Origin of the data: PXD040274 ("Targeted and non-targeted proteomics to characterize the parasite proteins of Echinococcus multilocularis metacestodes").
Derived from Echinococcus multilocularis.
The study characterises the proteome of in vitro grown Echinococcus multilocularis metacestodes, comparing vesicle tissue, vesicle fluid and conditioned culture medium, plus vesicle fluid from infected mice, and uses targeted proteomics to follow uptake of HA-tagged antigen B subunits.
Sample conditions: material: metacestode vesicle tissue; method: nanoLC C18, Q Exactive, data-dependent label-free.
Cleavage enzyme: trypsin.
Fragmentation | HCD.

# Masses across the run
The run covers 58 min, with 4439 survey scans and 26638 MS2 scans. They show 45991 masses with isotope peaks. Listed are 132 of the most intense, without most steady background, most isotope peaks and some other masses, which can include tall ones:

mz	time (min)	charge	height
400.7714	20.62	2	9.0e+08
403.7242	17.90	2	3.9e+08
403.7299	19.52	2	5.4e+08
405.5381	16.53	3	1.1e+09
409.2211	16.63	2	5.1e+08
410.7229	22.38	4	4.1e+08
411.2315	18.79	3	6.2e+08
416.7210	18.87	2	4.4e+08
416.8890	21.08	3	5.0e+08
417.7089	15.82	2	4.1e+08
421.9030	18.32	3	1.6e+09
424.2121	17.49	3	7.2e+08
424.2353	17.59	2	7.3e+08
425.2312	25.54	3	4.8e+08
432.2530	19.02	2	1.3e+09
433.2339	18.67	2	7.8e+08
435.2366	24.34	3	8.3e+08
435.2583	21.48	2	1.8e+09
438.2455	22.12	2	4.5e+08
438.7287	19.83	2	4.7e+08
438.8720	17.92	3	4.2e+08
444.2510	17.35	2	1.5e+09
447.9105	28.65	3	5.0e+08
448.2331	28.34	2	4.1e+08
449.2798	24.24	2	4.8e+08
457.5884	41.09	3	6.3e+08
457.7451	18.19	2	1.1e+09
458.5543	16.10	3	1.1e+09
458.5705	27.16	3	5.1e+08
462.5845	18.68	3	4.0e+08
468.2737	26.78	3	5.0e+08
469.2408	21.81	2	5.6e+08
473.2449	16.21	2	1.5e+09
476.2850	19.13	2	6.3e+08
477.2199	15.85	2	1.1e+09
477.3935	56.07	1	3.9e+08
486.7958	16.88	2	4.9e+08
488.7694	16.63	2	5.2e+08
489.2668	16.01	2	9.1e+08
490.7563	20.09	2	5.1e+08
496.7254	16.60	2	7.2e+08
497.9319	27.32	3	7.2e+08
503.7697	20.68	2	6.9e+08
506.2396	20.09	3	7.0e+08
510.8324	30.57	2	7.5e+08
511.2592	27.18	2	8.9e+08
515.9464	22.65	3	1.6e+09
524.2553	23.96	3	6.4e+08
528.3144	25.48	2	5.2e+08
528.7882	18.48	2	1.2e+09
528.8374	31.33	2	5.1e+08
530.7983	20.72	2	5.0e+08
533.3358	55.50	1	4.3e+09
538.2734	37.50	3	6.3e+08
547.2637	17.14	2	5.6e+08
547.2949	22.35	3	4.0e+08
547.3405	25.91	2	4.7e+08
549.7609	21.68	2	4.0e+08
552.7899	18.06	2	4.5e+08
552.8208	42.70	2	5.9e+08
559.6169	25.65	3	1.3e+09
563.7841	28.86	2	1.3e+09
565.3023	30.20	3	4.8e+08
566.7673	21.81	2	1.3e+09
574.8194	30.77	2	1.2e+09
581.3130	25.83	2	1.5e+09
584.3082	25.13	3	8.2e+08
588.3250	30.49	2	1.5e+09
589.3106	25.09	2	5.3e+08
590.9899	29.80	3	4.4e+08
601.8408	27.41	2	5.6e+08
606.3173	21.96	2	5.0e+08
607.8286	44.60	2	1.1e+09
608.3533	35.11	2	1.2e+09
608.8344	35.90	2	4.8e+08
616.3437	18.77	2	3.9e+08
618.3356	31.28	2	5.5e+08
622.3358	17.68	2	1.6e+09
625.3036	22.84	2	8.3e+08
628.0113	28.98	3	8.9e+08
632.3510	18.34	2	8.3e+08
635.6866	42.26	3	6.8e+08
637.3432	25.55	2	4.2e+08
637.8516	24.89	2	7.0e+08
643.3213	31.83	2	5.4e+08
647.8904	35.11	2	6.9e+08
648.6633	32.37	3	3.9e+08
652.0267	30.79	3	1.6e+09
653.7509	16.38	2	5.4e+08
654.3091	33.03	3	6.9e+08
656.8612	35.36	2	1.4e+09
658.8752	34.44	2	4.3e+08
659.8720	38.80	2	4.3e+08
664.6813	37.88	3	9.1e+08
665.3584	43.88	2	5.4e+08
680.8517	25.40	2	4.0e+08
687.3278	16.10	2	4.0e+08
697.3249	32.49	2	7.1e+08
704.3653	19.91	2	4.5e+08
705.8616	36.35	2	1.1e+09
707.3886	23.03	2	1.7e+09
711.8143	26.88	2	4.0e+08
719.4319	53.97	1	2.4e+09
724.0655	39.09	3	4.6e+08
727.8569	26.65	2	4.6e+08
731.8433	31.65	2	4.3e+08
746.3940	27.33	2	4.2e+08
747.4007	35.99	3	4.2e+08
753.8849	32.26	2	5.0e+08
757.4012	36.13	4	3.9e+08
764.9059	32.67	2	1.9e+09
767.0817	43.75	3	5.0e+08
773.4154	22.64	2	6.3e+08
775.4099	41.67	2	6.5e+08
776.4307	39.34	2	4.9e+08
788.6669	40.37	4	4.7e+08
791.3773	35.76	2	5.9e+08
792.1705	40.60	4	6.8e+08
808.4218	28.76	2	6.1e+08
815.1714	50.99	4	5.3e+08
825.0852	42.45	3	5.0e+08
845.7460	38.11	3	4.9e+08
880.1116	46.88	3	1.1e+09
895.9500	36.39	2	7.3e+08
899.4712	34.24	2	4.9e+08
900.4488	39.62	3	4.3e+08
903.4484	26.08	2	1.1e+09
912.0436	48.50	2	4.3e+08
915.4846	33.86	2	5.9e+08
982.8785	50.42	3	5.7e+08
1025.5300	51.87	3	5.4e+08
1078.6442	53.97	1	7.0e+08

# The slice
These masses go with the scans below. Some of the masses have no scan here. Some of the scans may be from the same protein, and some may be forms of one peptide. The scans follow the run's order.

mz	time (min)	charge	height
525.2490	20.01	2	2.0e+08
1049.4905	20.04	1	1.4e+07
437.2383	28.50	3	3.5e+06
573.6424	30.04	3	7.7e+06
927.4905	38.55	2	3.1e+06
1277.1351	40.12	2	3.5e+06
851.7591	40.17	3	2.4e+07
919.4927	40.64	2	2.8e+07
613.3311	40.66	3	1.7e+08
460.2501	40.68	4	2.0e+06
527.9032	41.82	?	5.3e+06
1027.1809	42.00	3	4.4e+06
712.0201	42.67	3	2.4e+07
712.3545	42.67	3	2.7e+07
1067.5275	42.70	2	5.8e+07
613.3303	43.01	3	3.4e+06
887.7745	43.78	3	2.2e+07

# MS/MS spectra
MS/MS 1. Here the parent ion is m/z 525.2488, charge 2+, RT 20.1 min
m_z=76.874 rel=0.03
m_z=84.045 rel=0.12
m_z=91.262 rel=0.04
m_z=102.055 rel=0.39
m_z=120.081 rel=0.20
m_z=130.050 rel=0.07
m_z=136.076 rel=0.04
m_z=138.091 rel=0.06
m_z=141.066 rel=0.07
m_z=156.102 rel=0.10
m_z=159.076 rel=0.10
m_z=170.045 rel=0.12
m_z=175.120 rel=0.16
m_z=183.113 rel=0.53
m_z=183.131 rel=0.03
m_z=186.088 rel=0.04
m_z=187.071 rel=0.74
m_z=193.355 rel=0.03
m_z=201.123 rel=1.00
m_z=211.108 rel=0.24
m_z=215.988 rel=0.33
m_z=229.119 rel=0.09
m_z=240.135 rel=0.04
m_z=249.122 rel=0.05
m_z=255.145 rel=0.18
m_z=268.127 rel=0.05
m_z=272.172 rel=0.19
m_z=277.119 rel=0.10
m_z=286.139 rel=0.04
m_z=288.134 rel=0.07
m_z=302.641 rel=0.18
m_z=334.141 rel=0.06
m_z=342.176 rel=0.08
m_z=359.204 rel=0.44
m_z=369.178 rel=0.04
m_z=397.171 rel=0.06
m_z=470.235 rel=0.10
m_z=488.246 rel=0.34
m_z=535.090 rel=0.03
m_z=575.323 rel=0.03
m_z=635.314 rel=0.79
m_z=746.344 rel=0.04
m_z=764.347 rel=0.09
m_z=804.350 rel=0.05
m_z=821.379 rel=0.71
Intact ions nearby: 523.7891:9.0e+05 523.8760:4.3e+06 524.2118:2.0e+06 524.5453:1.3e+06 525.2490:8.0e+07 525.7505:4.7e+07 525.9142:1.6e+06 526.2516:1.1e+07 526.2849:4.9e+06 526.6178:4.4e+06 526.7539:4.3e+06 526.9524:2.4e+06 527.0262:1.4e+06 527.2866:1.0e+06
Ranking:
1) EVGEFESPR: 0.99
From: Gelsolin (EmuJ_000882300, A0A068Y9I0)
Fragment ions: y(1) +R (175.12), y(2) +P (272.17), y(3) +S (359.20), y(4) +E (488.25), y(5) +F (635.31), y(7) +GE (821.38), b(2) +EV (229.12), b(3) +G (286.14), y(2)-17 (255.15), y(3)-17 (342.18), y(4)-18 (470.24), y(6)-18 (746.34), y(7)-17 (804.35), b(2)-18 (211.11), b(3)-18 (268.13), b(4)-18 (397.17), a(1) (102.06), a(2) (201.12), int GE-28 (159.08), int GE (187.07), int EF-28 (249.12), int EF (277.12), int GEF (334.14), imm(E-18) (84.05), imm(F) (120.08)

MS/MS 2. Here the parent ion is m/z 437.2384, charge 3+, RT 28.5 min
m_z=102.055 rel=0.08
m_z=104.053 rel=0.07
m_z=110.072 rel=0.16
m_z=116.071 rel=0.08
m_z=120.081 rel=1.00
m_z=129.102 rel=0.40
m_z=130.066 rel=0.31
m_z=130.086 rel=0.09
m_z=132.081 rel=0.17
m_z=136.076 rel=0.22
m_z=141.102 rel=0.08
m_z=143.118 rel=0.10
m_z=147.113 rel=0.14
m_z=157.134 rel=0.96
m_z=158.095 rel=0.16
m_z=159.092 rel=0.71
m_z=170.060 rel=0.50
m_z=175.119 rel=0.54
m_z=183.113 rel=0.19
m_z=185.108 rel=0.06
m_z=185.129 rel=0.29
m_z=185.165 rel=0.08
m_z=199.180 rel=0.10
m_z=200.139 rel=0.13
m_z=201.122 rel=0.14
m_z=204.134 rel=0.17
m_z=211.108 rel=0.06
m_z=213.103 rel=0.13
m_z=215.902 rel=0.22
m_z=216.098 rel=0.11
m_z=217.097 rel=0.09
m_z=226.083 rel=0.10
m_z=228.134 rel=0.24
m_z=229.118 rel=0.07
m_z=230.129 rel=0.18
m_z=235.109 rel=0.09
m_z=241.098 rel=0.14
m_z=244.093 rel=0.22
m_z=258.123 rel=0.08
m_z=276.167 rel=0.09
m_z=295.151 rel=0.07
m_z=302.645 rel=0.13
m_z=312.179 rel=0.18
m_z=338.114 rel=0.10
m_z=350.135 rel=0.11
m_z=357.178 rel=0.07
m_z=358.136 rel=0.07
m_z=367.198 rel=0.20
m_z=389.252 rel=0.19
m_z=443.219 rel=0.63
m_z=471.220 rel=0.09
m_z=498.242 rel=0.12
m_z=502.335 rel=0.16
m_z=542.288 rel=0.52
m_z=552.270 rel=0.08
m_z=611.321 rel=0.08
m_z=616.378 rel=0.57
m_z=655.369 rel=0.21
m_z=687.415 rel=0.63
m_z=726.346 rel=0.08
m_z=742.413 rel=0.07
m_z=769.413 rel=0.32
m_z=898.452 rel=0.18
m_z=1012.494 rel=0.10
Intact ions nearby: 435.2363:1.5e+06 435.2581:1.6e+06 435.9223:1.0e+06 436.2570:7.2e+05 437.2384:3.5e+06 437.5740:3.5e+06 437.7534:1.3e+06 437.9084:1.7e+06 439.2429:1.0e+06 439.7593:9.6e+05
Ranking:
1) ALLNENLVMHR: 0.99
From: Gelsolin (EmuJ_000882300, A0A068Y9I0)
Fragment ions: y(1) +R (175.12), y(2) +H (312.18), y(3) +M (443.22), y(4) +V (542.29), y(5) +L (655.37), y(6) +N (769.41), y(7) +E (898.45), y(8) +N (1012.49), b(2) +AL (185.13), y(2)-17 (295.15), y(8)-17(2+) (498.24), y(10)-17(2+) (611.32), a(2) (157.13), int LNE (357.18), int NEN (358.14), int LNEN (471.22), imm(E) (102.06), imm(M) (104.05), imm(H) (110.07)

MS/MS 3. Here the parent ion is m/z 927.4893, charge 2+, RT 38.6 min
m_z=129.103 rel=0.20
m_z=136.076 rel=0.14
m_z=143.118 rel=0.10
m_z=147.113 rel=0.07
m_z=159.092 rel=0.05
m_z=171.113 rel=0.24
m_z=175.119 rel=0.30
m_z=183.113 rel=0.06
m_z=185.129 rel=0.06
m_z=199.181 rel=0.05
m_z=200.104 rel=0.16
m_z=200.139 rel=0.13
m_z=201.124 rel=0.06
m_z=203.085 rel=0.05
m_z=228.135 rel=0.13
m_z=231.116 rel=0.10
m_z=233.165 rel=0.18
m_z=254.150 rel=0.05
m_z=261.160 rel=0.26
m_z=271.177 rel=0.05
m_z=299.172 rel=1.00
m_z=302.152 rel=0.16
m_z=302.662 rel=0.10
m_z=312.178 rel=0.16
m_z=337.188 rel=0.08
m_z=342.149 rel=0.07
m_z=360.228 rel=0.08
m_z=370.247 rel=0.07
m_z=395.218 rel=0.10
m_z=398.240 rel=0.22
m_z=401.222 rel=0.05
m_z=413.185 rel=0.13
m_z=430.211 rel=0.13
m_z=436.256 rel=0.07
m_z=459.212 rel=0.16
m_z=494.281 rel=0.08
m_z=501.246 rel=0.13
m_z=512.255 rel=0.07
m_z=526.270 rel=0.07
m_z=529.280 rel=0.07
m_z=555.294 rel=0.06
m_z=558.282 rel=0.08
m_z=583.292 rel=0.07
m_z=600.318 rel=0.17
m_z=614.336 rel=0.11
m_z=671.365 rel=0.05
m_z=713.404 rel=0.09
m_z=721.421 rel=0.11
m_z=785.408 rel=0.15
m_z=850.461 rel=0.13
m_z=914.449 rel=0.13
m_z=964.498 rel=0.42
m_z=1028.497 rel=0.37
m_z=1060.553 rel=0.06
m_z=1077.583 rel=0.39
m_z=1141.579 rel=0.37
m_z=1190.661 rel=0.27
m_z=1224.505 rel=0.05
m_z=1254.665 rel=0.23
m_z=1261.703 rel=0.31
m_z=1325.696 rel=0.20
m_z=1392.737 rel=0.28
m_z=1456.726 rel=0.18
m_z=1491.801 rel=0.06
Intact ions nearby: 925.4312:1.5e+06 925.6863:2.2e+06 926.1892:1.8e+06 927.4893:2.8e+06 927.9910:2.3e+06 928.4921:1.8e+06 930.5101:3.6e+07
Ranking:
1) VAQVMALLNENLVM[+15.9949]HR: 0.99
From: Gelsolin (EmuJ_000882300, A0A068Y9I0)
Fragment ions: y(1) +R (175.12), y(2) +H (312.18), y(3) +M[+15.9949] (459.21), y(4) +V (558.28), y(5) +L (671.37), y(6) +N (785.41), y(7) +E (914.45), y(8) +N (1028.50), y(9) +L (1141.58), y(10) +L (1254.67), y(11) +A (1325.70), b(2) +VA (171.11), b(3) +Q (299.17), b(4) +V (398.24), b(5) +M (529.28), b(6) +A (600.32), b(7) +L (713.40), y(3)-64 (395.22), y(4)-64 (494.28), y(8)-64 (964.50), y(9)-64 (1077.58), y(10)-64 (1190.66), y(11)-64 (1261.70), y(12)-64 (1392.74), b(5)-17 (512.26), b(6)-17 (583.29), a(2) (143.12), a(3) (271.18), a(4) (370.25), int AL (185.13), int AQ (200.10), int QV-28 (200.14), int MA (203.09), int QV (228.14), int VM (231.12), int VMA (302.15), int AQVM (430.21)

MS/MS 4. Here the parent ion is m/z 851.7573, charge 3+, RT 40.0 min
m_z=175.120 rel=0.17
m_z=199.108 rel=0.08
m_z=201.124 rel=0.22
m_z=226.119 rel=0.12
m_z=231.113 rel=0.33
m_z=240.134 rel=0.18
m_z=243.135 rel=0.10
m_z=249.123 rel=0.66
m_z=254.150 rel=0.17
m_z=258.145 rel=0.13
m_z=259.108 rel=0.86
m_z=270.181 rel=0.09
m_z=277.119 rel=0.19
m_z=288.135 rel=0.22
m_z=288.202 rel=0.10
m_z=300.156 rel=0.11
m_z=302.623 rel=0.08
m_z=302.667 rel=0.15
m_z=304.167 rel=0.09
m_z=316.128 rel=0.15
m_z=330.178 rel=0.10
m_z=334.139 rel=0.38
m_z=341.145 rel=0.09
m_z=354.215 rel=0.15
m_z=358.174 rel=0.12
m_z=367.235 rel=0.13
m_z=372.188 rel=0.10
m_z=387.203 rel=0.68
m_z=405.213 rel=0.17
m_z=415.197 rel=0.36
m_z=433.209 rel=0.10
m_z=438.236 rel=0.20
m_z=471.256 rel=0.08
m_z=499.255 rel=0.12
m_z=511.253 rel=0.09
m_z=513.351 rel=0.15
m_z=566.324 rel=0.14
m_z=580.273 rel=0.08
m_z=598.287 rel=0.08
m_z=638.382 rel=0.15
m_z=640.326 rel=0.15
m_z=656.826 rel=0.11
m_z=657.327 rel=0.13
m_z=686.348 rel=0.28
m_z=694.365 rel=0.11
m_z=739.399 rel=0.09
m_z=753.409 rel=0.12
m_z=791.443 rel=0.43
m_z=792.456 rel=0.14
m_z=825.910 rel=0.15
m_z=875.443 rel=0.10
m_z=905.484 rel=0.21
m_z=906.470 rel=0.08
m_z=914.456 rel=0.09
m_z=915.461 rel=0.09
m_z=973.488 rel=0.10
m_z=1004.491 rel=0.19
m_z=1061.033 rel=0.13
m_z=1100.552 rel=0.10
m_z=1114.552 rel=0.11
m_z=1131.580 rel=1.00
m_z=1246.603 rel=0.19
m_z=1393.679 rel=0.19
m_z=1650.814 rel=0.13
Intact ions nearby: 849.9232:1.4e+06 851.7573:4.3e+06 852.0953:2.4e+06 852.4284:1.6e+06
Ranking:
1) EFGVLSGNVGSLFDPENPQKYQK: 0.99
From: Gelsolin (EmuJ_000882300, A0A068Y9I0)
Fragment ions: y(3) +YQK (438.24), y(4) +K (566.32), y(6) +PQ (791.44), y(7) +N (905.48), y(9) +PE (1131.58), y(10) +D (1246.60), y(11) +F (1393.68), y(14) +GSL (1650.81), y(14)(2+) (825.91), y(15)(2+) +V (875.44), y(18)(2+) +SGN (1004.49), y(19)(2+) +L (1061.03), b(2) +EF (277.12), b(3) +G (334.14), b(4) +V (433.21), y(2)-17 (258.15), y(9)-17 (1114.55), b(2)-18 (259.11), b(3)-18 (316.13), b(4)-18 (415.20), a(2) (249.12), a(4) (405.21), int LS (201.12), int PQ (226.12), int GVL (270.18), int FGV (304.17), int PEN (341.15), int PQK (354.22), int SGNV (358.17), int LSGN (372.19)

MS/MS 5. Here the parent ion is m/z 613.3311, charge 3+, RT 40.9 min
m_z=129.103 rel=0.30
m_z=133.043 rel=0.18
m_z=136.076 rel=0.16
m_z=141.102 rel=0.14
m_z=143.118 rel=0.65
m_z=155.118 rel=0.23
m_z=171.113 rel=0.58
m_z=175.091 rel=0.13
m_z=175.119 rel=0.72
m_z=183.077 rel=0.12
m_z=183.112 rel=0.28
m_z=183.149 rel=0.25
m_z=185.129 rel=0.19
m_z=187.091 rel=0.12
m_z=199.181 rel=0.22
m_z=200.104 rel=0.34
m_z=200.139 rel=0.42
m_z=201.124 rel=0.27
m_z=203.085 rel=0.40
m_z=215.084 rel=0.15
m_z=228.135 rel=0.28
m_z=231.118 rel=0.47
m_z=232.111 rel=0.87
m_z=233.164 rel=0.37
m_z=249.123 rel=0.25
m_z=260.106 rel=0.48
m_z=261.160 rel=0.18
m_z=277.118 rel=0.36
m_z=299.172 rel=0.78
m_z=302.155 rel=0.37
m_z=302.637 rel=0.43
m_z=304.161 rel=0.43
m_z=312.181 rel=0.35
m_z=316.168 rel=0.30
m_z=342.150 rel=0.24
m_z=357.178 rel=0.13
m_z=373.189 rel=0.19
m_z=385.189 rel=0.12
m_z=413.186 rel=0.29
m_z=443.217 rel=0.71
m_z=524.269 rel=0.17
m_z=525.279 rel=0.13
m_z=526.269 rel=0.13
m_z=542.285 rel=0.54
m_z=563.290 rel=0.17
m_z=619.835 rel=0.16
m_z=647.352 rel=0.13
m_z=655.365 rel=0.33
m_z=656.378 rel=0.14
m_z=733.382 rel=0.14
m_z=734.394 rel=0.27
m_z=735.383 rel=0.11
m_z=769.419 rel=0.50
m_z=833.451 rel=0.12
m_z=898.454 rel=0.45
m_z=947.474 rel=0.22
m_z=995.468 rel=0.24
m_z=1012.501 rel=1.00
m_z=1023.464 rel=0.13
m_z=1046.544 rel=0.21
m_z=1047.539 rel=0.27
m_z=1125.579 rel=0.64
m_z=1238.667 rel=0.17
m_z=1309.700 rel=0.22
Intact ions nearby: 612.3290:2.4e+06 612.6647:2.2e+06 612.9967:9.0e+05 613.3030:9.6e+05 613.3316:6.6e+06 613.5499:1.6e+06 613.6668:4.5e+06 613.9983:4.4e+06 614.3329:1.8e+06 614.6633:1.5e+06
Compared with scan 3, this peptide measures about 15.99 Da lighter. Recurring here: that scan's b(2), b(3), y(1) and y(2). Shifted by that mass: that scan's y(3) to 443.22, y(4) to 542.29, y(5) to 655.37, y(6) to 769.42, y(7) to 898.45.
Ranking:
1) VAQVMALLNENLVMHR: 0.99
From: Gelsolin (EmuJ_000882300, A0A068Y9I0)
Fragment ions: y(1) +R (175.12), y(2) +H (312.18), y(3) +M (443.22), y(4) +V (542.29), y(5) +L (655.37), y(6) +N (769.42), y(7) +E (898.45), y(8) +N (1012.50), y(9) +L (1125.58), y(9)(2+) (563.29), y(10) +L (1238.67), y(10)(2+) (619.84), y(11) +A (1309.70), b(2) +VA (171.11), b(3) +Q (299.17), y(8)-17 (995.47), a(2) (143.12), int MA-28 (175.09), int AL (185.13), int AQ (200.10), int QV-28 (200.14), int MA (203.09), int QV (228.14), int VM (231.12), int VMA (302.16), int MAL (316.17), int LNE (357.18)

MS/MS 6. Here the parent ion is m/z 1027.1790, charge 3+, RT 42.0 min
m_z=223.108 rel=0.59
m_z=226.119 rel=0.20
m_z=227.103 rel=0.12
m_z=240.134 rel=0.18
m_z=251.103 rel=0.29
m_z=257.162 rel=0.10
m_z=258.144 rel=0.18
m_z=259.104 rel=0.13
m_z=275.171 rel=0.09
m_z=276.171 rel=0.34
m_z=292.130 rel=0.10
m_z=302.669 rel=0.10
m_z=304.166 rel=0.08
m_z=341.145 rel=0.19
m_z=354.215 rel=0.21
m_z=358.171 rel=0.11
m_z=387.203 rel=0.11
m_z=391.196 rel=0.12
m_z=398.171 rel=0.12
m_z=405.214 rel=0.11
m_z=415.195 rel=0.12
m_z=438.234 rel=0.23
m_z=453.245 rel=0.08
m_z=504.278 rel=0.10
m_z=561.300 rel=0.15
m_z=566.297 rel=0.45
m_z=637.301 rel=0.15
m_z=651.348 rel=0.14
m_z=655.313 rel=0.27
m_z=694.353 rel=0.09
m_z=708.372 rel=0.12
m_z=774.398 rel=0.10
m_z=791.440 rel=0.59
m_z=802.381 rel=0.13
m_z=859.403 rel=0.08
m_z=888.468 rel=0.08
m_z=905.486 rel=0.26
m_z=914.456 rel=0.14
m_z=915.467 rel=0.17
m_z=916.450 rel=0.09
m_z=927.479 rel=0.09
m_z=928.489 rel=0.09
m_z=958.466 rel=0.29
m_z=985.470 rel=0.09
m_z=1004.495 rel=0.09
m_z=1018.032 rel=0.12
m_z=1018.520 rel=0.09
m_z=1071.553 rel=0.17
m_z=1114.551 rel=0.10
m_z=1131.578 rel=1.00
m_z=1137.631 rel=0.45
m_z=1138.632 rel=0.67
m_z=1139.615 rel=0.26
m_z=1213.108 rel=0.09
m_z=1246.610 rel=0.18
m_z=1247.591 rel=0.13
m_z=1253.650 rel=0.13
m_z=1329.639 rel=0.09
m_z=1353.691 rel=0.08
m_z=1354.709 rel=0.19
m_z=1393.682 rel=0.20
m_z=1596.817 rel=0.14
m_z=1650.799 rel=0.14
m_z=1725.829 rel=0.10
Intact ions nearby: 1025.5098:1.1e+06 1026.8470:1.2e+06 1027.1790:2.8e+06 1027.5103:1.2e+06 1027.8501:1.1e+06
Ranking:
1) SYFKEFGVLSGNVGSLFDPENPQKYQK with an M+1 precursor: 0.98
From: Gelsolin (EmuJ_000882300, A0A068Y9I0)
Fragment ions: y(2) +QK (275.17), y(3) +Y (438.23), y(6) +PQK (791.44), y(7) +N (905.49), y(7)(2+) (453.25), y(9) +PE (1131.58), y(9)(2+) (566.30), y(10) +D (1246.61), y(11) +F (1393.68), y(14) +GSL (1650.80), y(18)(2+) (1004.50), b(2) +SY (251.10), b(3) +F (398.17), b(5) +KE (655.31), b(6) +F (802.38), b(7) +G (859.40), b(8) +V (958.47), b(9) +L (1071.55), b(12) +SGN (1329.64), y(2)-18 (257.16), y(2)-17 (258.14), y(7)-17 (888.47), y(9)-17 (1114.55), b(5)-18 (637.30), a(2) (223.11), int PQ (226.12), int PE (227.10), int SGN (259.10), int FK (276.17), int YQ (292.13), int FGV (304.17), int PEN (341.15), int PQK (354.22), int SGNV (358.17), int FKE-18 (387.20), int FKE (405.21), int PENPQK (694.35)

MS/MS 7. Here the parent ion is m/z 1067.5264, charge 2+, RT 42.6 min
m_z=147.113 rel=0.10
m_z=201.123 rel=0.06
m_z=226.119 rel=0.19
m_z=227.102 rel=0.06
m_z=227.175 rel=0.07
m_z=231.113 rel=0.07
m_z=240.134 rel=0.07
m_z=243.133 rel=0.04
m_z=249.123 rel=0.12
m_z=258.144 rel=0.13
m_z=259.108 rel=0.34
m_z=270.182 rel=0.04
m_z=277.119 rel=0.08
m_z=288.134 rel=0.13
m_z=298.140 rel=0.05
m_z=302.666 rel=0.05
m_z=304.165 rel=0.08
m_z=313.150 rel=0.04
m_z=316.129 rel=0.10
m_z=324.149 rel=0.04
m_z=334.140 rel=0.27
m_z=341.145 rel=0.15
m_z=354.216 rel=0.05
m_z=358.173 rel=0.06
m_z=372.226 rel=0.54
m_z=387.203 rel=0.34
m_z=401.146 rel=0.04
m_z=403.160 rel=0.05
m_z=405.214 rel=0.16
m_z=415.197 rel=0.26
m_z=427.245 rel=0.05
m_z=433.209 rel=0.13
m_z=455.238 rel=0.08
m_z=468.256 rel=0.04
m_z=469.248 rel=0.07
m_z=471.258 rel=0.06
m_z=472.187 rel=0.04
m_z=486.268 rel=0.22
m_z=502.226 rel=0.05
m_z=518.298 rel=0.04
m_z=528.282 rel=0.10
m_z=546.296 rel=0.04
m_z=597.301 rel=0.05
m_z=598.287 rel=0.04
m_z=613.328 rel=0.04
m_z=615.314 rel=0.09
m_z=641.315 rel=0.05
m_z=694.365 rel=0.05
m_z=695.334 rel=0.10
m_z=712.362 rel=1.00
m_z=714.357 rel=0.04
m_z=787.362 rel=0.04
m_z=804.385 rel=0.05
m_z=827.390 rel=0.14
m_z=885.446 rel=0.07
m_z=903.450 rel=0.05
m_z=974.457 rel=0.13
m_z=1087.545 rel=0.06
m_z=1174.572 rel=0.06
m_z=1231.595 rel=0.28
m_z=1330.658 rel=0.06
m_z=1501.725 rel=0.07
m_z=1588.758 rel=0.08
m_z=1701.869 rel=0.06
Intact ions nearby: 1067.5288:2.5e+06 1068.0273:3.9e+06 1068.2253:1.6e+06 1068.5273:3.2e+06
Relative to scan 4, this peptide measures about 419.21 Da lighter. Recurring here: scan 4's b(2), b(3) and b(4). Shifted by that mass: scan 4's y(4) to 147.11 (y(1) here), y(6) to 372.23 (y(3) here), y(7) to 486.27 (y(4) here), y(9) to 712.36 (y(6) here), y(10) to 827.39 (y(7) here).
Ranking:
1) EFGVLSGNVGSLFDPENPQK: 0.99
From: Gelsolin (EmuJ_000882300, A0A068Y9I0)
Fragment ions: y(1) +K (147.11), y(3) +PQ (372.23), y(4) +N (486.27), y(5) +E (615.31), y(6) +P (712.36), y(7) +D (827.39), y(8) +F (974.46), y(9) +L (1087.55), y(10) +S (1174.57), y(11) +G (1231.60), y(12) +V (1330.66), y(14) +GN (1501.73), y(15) +S (1588.76), b(2) +EF (277.12), b(3) +G (334.14), b(4) +V (433.21), b(5) +L (546.30), b(8) +SGN (804.39), b(9) +V (903.45), y(2)-17 (258.14), y(3)-18 (354.22), y(4)-18 (468.26), y(5)-18 (597.30), y(5)-17 (598.29), y(6)-17 (695.33), b(2)-18 (259.11), b(3)-18 (316.13), b(4)-18 (415.20), b(5)-18 (528.28), b(8)-17 (787.36), b(9)-18 (885.45), a(2) (249.12), a(4) (405.21), a(5) (518.30), int LS (201.12), int PQ (226.12), int PE (227.10), int GVL (270.18), int FGV (304.17), int PEN (341.15), int SGNV (358.17)

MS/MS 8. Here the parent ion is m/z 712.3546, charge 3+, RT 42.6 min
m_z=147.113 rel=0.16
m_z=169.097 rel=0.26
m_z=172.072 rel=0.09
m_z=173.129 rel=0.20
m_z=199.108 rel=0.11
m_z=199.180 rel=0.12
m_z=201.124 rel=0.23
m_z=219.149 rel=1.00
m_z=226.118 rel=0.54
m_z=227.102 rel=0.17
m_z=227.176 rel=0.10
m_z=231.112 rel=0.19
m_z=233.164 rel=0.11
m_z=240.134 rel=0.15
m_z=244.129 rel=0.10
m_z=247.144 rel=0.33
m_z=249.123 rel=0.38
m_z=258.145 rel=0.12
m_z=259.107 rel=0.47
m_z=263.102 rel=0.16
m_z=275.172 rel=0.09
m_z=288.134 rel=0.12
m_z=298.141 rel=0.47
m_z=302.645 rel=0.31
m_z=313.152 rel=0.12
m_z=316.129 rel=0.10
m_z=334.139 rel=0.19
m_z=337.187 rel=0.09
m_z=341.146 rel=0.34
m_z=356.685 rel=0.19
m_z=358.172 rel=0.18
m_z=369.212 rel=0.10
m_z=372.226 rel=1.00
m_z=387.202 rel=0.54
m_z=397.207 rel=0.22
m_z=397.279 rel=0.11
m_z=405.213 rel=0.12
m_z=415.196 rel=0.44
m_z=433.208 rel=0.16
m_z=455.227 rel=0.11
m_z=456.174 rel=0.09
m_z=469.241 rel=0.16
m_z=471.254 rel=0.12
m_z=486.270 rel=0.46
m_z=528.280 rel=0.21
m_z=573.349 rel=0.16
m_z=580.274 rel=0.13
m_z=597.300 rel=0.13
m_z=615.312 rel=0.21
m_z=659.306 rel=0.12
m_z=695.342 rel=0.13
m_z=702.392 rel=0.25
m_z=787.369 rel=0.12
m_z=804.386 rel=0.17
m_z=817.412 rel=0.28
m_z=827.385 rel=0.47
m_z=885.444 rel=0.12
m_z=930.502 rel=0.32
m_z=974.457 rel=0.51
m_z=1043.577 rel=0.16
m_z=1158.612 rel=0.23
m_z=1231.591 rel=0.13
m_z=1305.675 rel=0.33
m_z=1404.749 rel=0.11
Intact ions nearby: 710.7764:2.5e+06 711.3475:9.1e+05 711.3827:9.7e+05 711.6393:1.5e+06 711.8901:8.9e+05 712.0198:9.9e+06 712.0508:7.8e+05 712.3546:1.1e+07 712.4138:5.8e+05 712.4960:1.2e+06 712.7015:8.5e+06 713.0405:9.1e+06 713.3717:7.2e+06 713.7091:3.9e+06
Ranking:
1) EFGVLSGNVGSLFDPENPQK with an M+1 precursor: 0.99
From: Gelsolin (EmuJ_000882300, A0A068Y9I0)
Fragment ions: y(1) +K (147.11), y(2) +Q (275.17), y(3) +P (372.23), y(4) +N (486.27), y(5) +E (615.31), y(6)(2+) +P (356.69), y(7) +D (827.39), y(8) +F (974.46), y(11) +GSL (1231.59), b(3) +EFG (334.14), b(4) +V (433.21), b(8) (804.39), y(2)-17 (258.15), y(4)-17 (469.24), y(5)-18 (597.30), y(6)-17 (695.34), b(2)-18 (259.11), b(3)-18 (316.13), b(4)-18 (415.20), b(5)-18 (528.28), b(8)-17 (787.37), b(9)-18 (885.44), a(2) (249.12), a(4) (405.21), int GN (172.07), int LS-28 (173.13), int PE-28 (199.11), int LS (201.12), int PQ (226.12), int PE (227.10), int VGS (244.13), int FD (263.10), int PEN (341.15), int SGNV (358.17), int DPEN (456.17)

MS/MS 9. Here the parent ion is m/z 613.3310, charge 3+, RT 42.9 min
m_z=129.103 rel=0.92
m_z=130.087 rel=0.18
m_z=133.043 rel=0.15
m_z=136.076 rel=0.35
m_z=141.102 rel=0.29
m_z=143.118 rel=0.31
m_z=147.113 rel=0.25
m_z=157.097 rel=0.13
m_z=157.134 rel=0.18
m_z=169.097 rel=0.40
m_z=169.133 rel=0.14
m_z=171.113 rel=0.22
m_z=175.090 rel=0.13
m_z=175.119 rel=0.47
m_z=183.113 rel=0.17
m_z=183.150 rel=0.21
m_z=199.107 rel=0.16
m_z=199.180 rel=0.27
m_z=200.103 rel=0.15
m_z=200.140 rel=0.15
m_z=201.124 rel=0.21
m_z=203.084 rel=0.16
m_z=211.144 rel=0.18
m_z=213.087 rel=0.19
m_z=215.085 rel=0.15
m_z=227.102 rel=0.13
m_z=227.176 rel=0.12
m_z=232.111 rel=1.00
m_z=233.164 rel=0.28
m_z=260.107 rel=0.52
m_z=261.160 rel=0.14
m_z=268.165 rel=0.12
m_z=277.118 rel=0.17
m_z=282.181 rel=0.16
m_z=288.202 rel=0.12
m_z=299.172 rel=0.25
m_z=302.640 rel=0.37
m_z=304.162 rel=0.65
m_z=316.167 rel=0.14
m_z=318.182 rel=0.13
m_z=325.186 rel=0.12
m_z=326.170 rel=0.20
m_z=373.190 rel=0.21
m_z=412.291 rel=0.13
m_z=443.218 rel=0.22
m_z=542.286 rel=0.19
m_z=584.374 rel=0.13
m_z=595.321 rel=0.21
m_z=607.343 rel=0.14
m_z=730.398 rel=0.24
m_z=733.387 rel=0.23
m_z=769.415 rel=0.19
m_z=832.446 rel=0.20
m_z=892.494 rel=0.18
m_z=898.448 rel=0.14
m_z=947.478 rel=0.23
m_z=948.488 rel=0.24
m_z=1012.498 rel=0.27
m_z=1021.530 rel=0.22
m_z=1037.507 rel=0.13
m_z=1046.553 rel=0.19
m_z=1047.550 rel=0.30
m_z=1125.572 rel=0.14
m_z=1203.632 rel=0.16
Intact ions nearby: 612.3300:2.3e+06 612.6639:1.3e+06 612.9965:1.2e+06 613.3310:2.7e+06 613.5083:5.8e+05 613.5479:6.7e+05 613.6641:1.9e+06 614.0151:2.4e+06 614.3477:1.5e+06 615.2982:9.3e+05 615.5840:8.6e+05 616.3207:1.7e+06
Same precursor as scan 5, but 2 min later. Shared peaks include that scan's b(3), y(1), y(3), y(4), y(6), y(7), y(8) and y(9).
Ranking:
1) VAQVMALLNENLVMHR: 0.99
From: Gelsolin (EmuJ_000882300, A0A068Y9I0)
Fragment ions: y(1) +R (175.12), y(3) +MH (443.22), y(4) +V (542.29), y(6) +NL (769.42), y(7) +E (898.45), y(8) +N (1012.50), y(9) +L (1125.57), b(2) +VA (171.11), b(3) +Q (299.17), b(15)(2+) (832.45), a(2) (143.12)
Likely co-fragmented peptide: C[+57.0215]VLLFGVVDVSVKDER [z=3] - b(2) (260.11), y(2) (304.16), b(3) (373.19), y(6) (733.39), y(8) (947.48), y(9) (1046.55)

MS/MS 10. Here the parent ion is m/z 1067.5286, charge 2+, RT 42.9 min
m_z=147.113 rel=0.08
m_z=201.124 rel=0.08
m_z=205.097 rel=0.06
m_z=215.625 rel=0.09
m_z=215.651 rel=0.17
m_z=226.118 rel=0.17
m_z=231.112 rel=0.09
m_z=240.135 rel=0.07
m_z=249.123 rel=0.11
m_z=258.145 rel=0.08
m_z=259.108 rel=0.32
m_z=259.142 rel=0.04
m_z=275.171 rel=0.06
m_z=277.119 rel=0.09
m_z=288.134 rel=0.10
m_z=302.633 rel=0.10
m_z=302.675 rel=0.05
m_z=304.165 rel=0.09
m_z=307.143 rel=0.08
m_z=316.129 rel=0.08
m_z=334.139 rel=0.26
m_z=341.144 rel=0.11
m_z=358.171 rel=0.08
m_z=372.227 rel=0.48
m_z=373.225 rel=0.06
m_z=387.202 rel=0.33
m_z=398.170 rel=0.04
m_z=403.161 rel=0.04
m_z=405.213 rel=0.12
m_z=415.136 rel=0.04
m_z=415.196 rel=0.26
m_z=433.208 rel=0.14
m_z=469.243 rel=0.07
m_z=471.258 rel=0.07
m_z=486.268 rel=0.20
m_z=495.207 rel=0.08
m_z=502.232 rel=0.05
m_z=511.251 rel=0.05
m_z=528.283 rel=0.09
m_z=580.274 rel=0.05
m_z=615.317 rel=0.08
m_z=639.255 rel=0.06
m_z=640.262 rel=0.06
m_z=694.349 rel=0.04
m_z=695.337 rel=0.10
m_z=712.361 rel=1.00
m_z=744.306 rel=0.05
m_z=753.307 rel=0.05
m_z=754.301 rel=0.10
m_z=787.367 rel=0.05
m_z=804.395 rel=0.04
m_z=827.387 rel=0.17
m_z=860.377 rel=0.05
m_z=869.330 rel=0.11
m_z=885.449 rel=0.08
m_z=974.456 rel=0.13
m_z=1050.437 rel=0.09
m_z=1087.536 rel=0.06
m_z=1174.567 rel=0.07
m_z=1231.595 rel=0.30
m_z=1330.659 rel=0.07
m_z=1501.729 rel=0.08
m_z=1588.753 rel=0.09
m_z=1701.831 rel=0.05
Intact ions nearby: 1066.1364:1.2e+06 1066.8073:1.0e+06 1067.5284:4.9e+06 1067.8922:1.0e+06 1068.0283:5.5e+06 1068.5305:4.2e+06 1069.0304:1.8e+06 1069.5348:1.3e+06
Same precursor as scan 7 and at about the same time. Shared peaks include that scan's y(7), y(8), y(9), y(10), y(11), y(12), y(14) and y(15).
Ranking:
1) EFGVLSGNVGSLFDPENPQK: 0.99
From: Gelsolin (EmuJ_000882300, A0A068Y9I0)
Fragment ions: y(1) +K (147.11), y(2) +Q (275.17), y(3) +P (372.23), y(4) +N (486.27), y(5) +E (615.32), y(6) +P (712.36), y(7) +D (827.39), y(8) +F (974.46), y(9) +L (1087.54), y(10) +S (1174.57), y(11) +G (1231.60), y(12) +V (1330.66), y(14) +GN (1501.73), y(15) +S (1588.75), y(16) +L (1701.83), b(2) +EF (277.12), b(3) +G (334.14), b(4) +V (433.21), b(8) (804.40), y(2)-17 (258.15), y(4)-17 (469.24), y(6)-18 (694.35), y(6)-17 (695.34), b(2)-18 (259.11), b(3)-18 (316.13), b(4)-18 (415.20), b(5)-18 (528.28), b(8)-17 (787.37), b(9)-18 (885.45), a(2) (249.12), a(4) (405.21), int LS (201.12), int FG (205.10), int PQ (226.12), int FGV (304.17), int PEN (341.14), int SGNV (358.17)

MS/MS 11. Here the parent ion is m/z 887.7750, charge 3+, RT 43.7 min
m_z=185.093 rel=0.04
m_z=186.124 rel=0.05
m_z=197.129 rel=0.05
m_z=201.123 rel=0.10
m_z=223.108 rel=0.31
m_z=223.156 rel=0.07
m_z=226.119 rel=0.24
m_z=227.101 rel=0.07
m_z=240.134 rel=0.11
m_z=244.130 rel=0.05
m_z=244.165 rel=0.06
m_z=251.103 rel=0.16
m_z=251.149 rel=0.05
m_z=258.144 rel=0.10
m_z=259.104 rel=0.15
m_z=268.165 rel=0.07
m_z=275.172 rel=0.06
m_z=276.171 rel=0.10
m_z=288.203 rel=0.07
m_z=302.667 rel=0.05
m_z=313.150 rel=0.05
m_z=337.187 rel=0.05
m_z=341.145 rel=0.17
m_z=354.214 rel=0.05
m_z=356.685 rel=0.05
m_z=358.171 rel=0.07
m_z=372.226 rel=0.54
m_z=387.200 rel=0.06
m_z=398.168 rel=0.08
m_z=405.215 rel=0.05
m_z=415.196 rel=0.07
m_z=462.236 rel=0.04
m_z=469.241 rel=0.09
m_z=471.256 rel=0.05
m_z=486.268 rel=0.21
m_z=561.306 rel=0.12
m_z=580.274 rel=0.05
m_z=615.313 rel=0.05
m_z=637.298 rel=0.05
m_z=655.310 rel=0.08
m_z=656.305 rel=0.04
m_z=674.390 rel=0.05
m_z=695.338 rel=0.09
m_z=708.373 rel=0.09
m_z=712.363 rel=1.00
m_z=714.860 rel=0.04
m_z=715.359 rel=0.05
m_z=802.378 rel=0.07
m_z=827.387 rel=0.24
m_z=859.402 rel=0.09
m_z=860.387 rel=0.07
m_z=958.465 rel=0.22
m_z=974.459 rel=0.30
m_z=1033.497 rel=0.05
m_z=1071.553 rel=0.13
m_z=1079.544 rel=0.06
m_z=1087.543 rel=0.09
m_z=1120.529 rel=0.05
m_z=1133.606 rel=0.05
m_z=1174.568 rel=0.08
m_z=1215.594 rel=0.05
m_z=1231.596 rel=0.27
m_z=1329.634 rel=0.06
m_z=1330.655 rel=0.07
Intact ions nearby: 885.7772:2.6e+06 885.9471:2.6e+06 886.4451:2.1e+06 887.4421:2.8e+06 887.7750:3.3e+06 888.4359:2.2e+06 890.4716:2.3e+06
Ranking:
1) SYFKEFGVLSGNVGSLFDPENPQK with an M+2 precursor: 0.99
From: Gelsolin (EmuJ_000882300, A0A068Y9I0)
Fragment ions: y(2) +QK (275.17), y(3) +P (372.23), y(4) +N (486.27), y(5) +E (615.31), y(6) +P (712.36), y(6)(2+) (356.69), y(7) +D (827.39), y(8) +F (974.46), y(9) +L (1087.54), y(10) +S (1174.57), y(11) +G (1231.60), y(12) +V (1330.66), b(2) +SY (251.10), b(3) +F (398.17), b(5) +KE (655.31), b(6) +F (802.38), b(7) +G (859.40), b(8) +V (958.47), b(9) +L (1071.55), b(11) +SG (1215.59), b(12) +N (1329.63), b(13)(2+) +V (714.86), y(2)-17 (258.14), y(3)-18 (354.21), y(4)-17 (469.24), y(6)-17 (695.34), b(5)-18 (637.30), a(2) (223.11), int LS (201.12), int PQ (226.12), int PE (227.10), int VGS (244.13), int SGN (259.10), int FK (276.17), int PEN (341.15), int SGNV (358.17), int FKE-18 (387.20), int FKE (405.22), int KEFG (462.24), b(13)(2+) 13C (715.36)

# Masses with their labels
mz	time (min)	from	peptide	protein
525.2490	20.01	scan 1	EVGEFESPR	Gelsolin (A0A068Y9I0)
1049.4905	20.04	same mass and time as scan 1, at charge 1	EVGEFESPR	Gelsolin (A0A068Y9I0)
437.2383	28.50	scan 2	ALLNENLVMHR	Gelsolin (A0A068Y9I0)
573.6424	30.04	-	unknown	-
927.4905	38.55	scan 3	VAQVMALLNENLVM[+15.9949]HR	Gelsolin (A0A068Y9I0)
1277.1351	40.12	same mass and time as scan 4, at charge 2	EFGVLSGNVGSLFDPENPQKYQK	Gelsolin (A0A068Y9I0)
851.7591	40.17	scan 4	EFGVLSGNVGSLFDPENPQKYQK	Gelsolin (A0A068Y9I0)
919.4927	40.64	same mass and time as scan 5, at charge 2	VAQVMALLNENLVMHR	Gelsolin (A0A068Y9I0)
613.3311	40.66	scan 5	VAQVMALLNENLVMHR	Gelsolin (A0A068Y9I0)
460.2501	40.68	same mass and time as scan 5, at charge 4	VAQVMALLNENLVMHR	Gelsolin (A0A068Y9I0)
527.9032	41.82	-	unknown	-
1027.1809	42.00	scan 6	SYFKEFGVLSGNVGSLFDPENPQKYQK with an M+1 precursor	Gelsolin (A0A068Y9I0)
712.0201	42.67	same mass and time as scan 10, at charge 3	EFGVLSGNVGSLFDPENPQK	Gelsolin (A0A068Y9I0)
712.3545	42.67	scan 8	EFGVLSGNVGSLFDPENPQK with an M+1 precursor	Gelsolin (A0A068Y9I0)
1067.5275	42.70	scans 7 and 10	EFGVLSGNVGSLFDPENPQK	Gelsolin (A0A068Y9I0)
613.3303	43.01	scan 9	VAQVMALLNENLVMHR	Gelsolin (A0A068Y9I0)
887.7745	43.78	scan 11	SYFKEFGVLSGNVGSLFDPENPQK with an M+2 precursor	Gelsolin (A0A068Y9I0)

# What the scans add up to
- Scans 1, 2, 3, 4, 5, 6, 7, 8, 9, 10 and 11: 7 peptides of Gelsolin (EmuJ_000882300, A0A068Y9I0). These scans cover residues 105-129 and 132-158 of its 364 residues.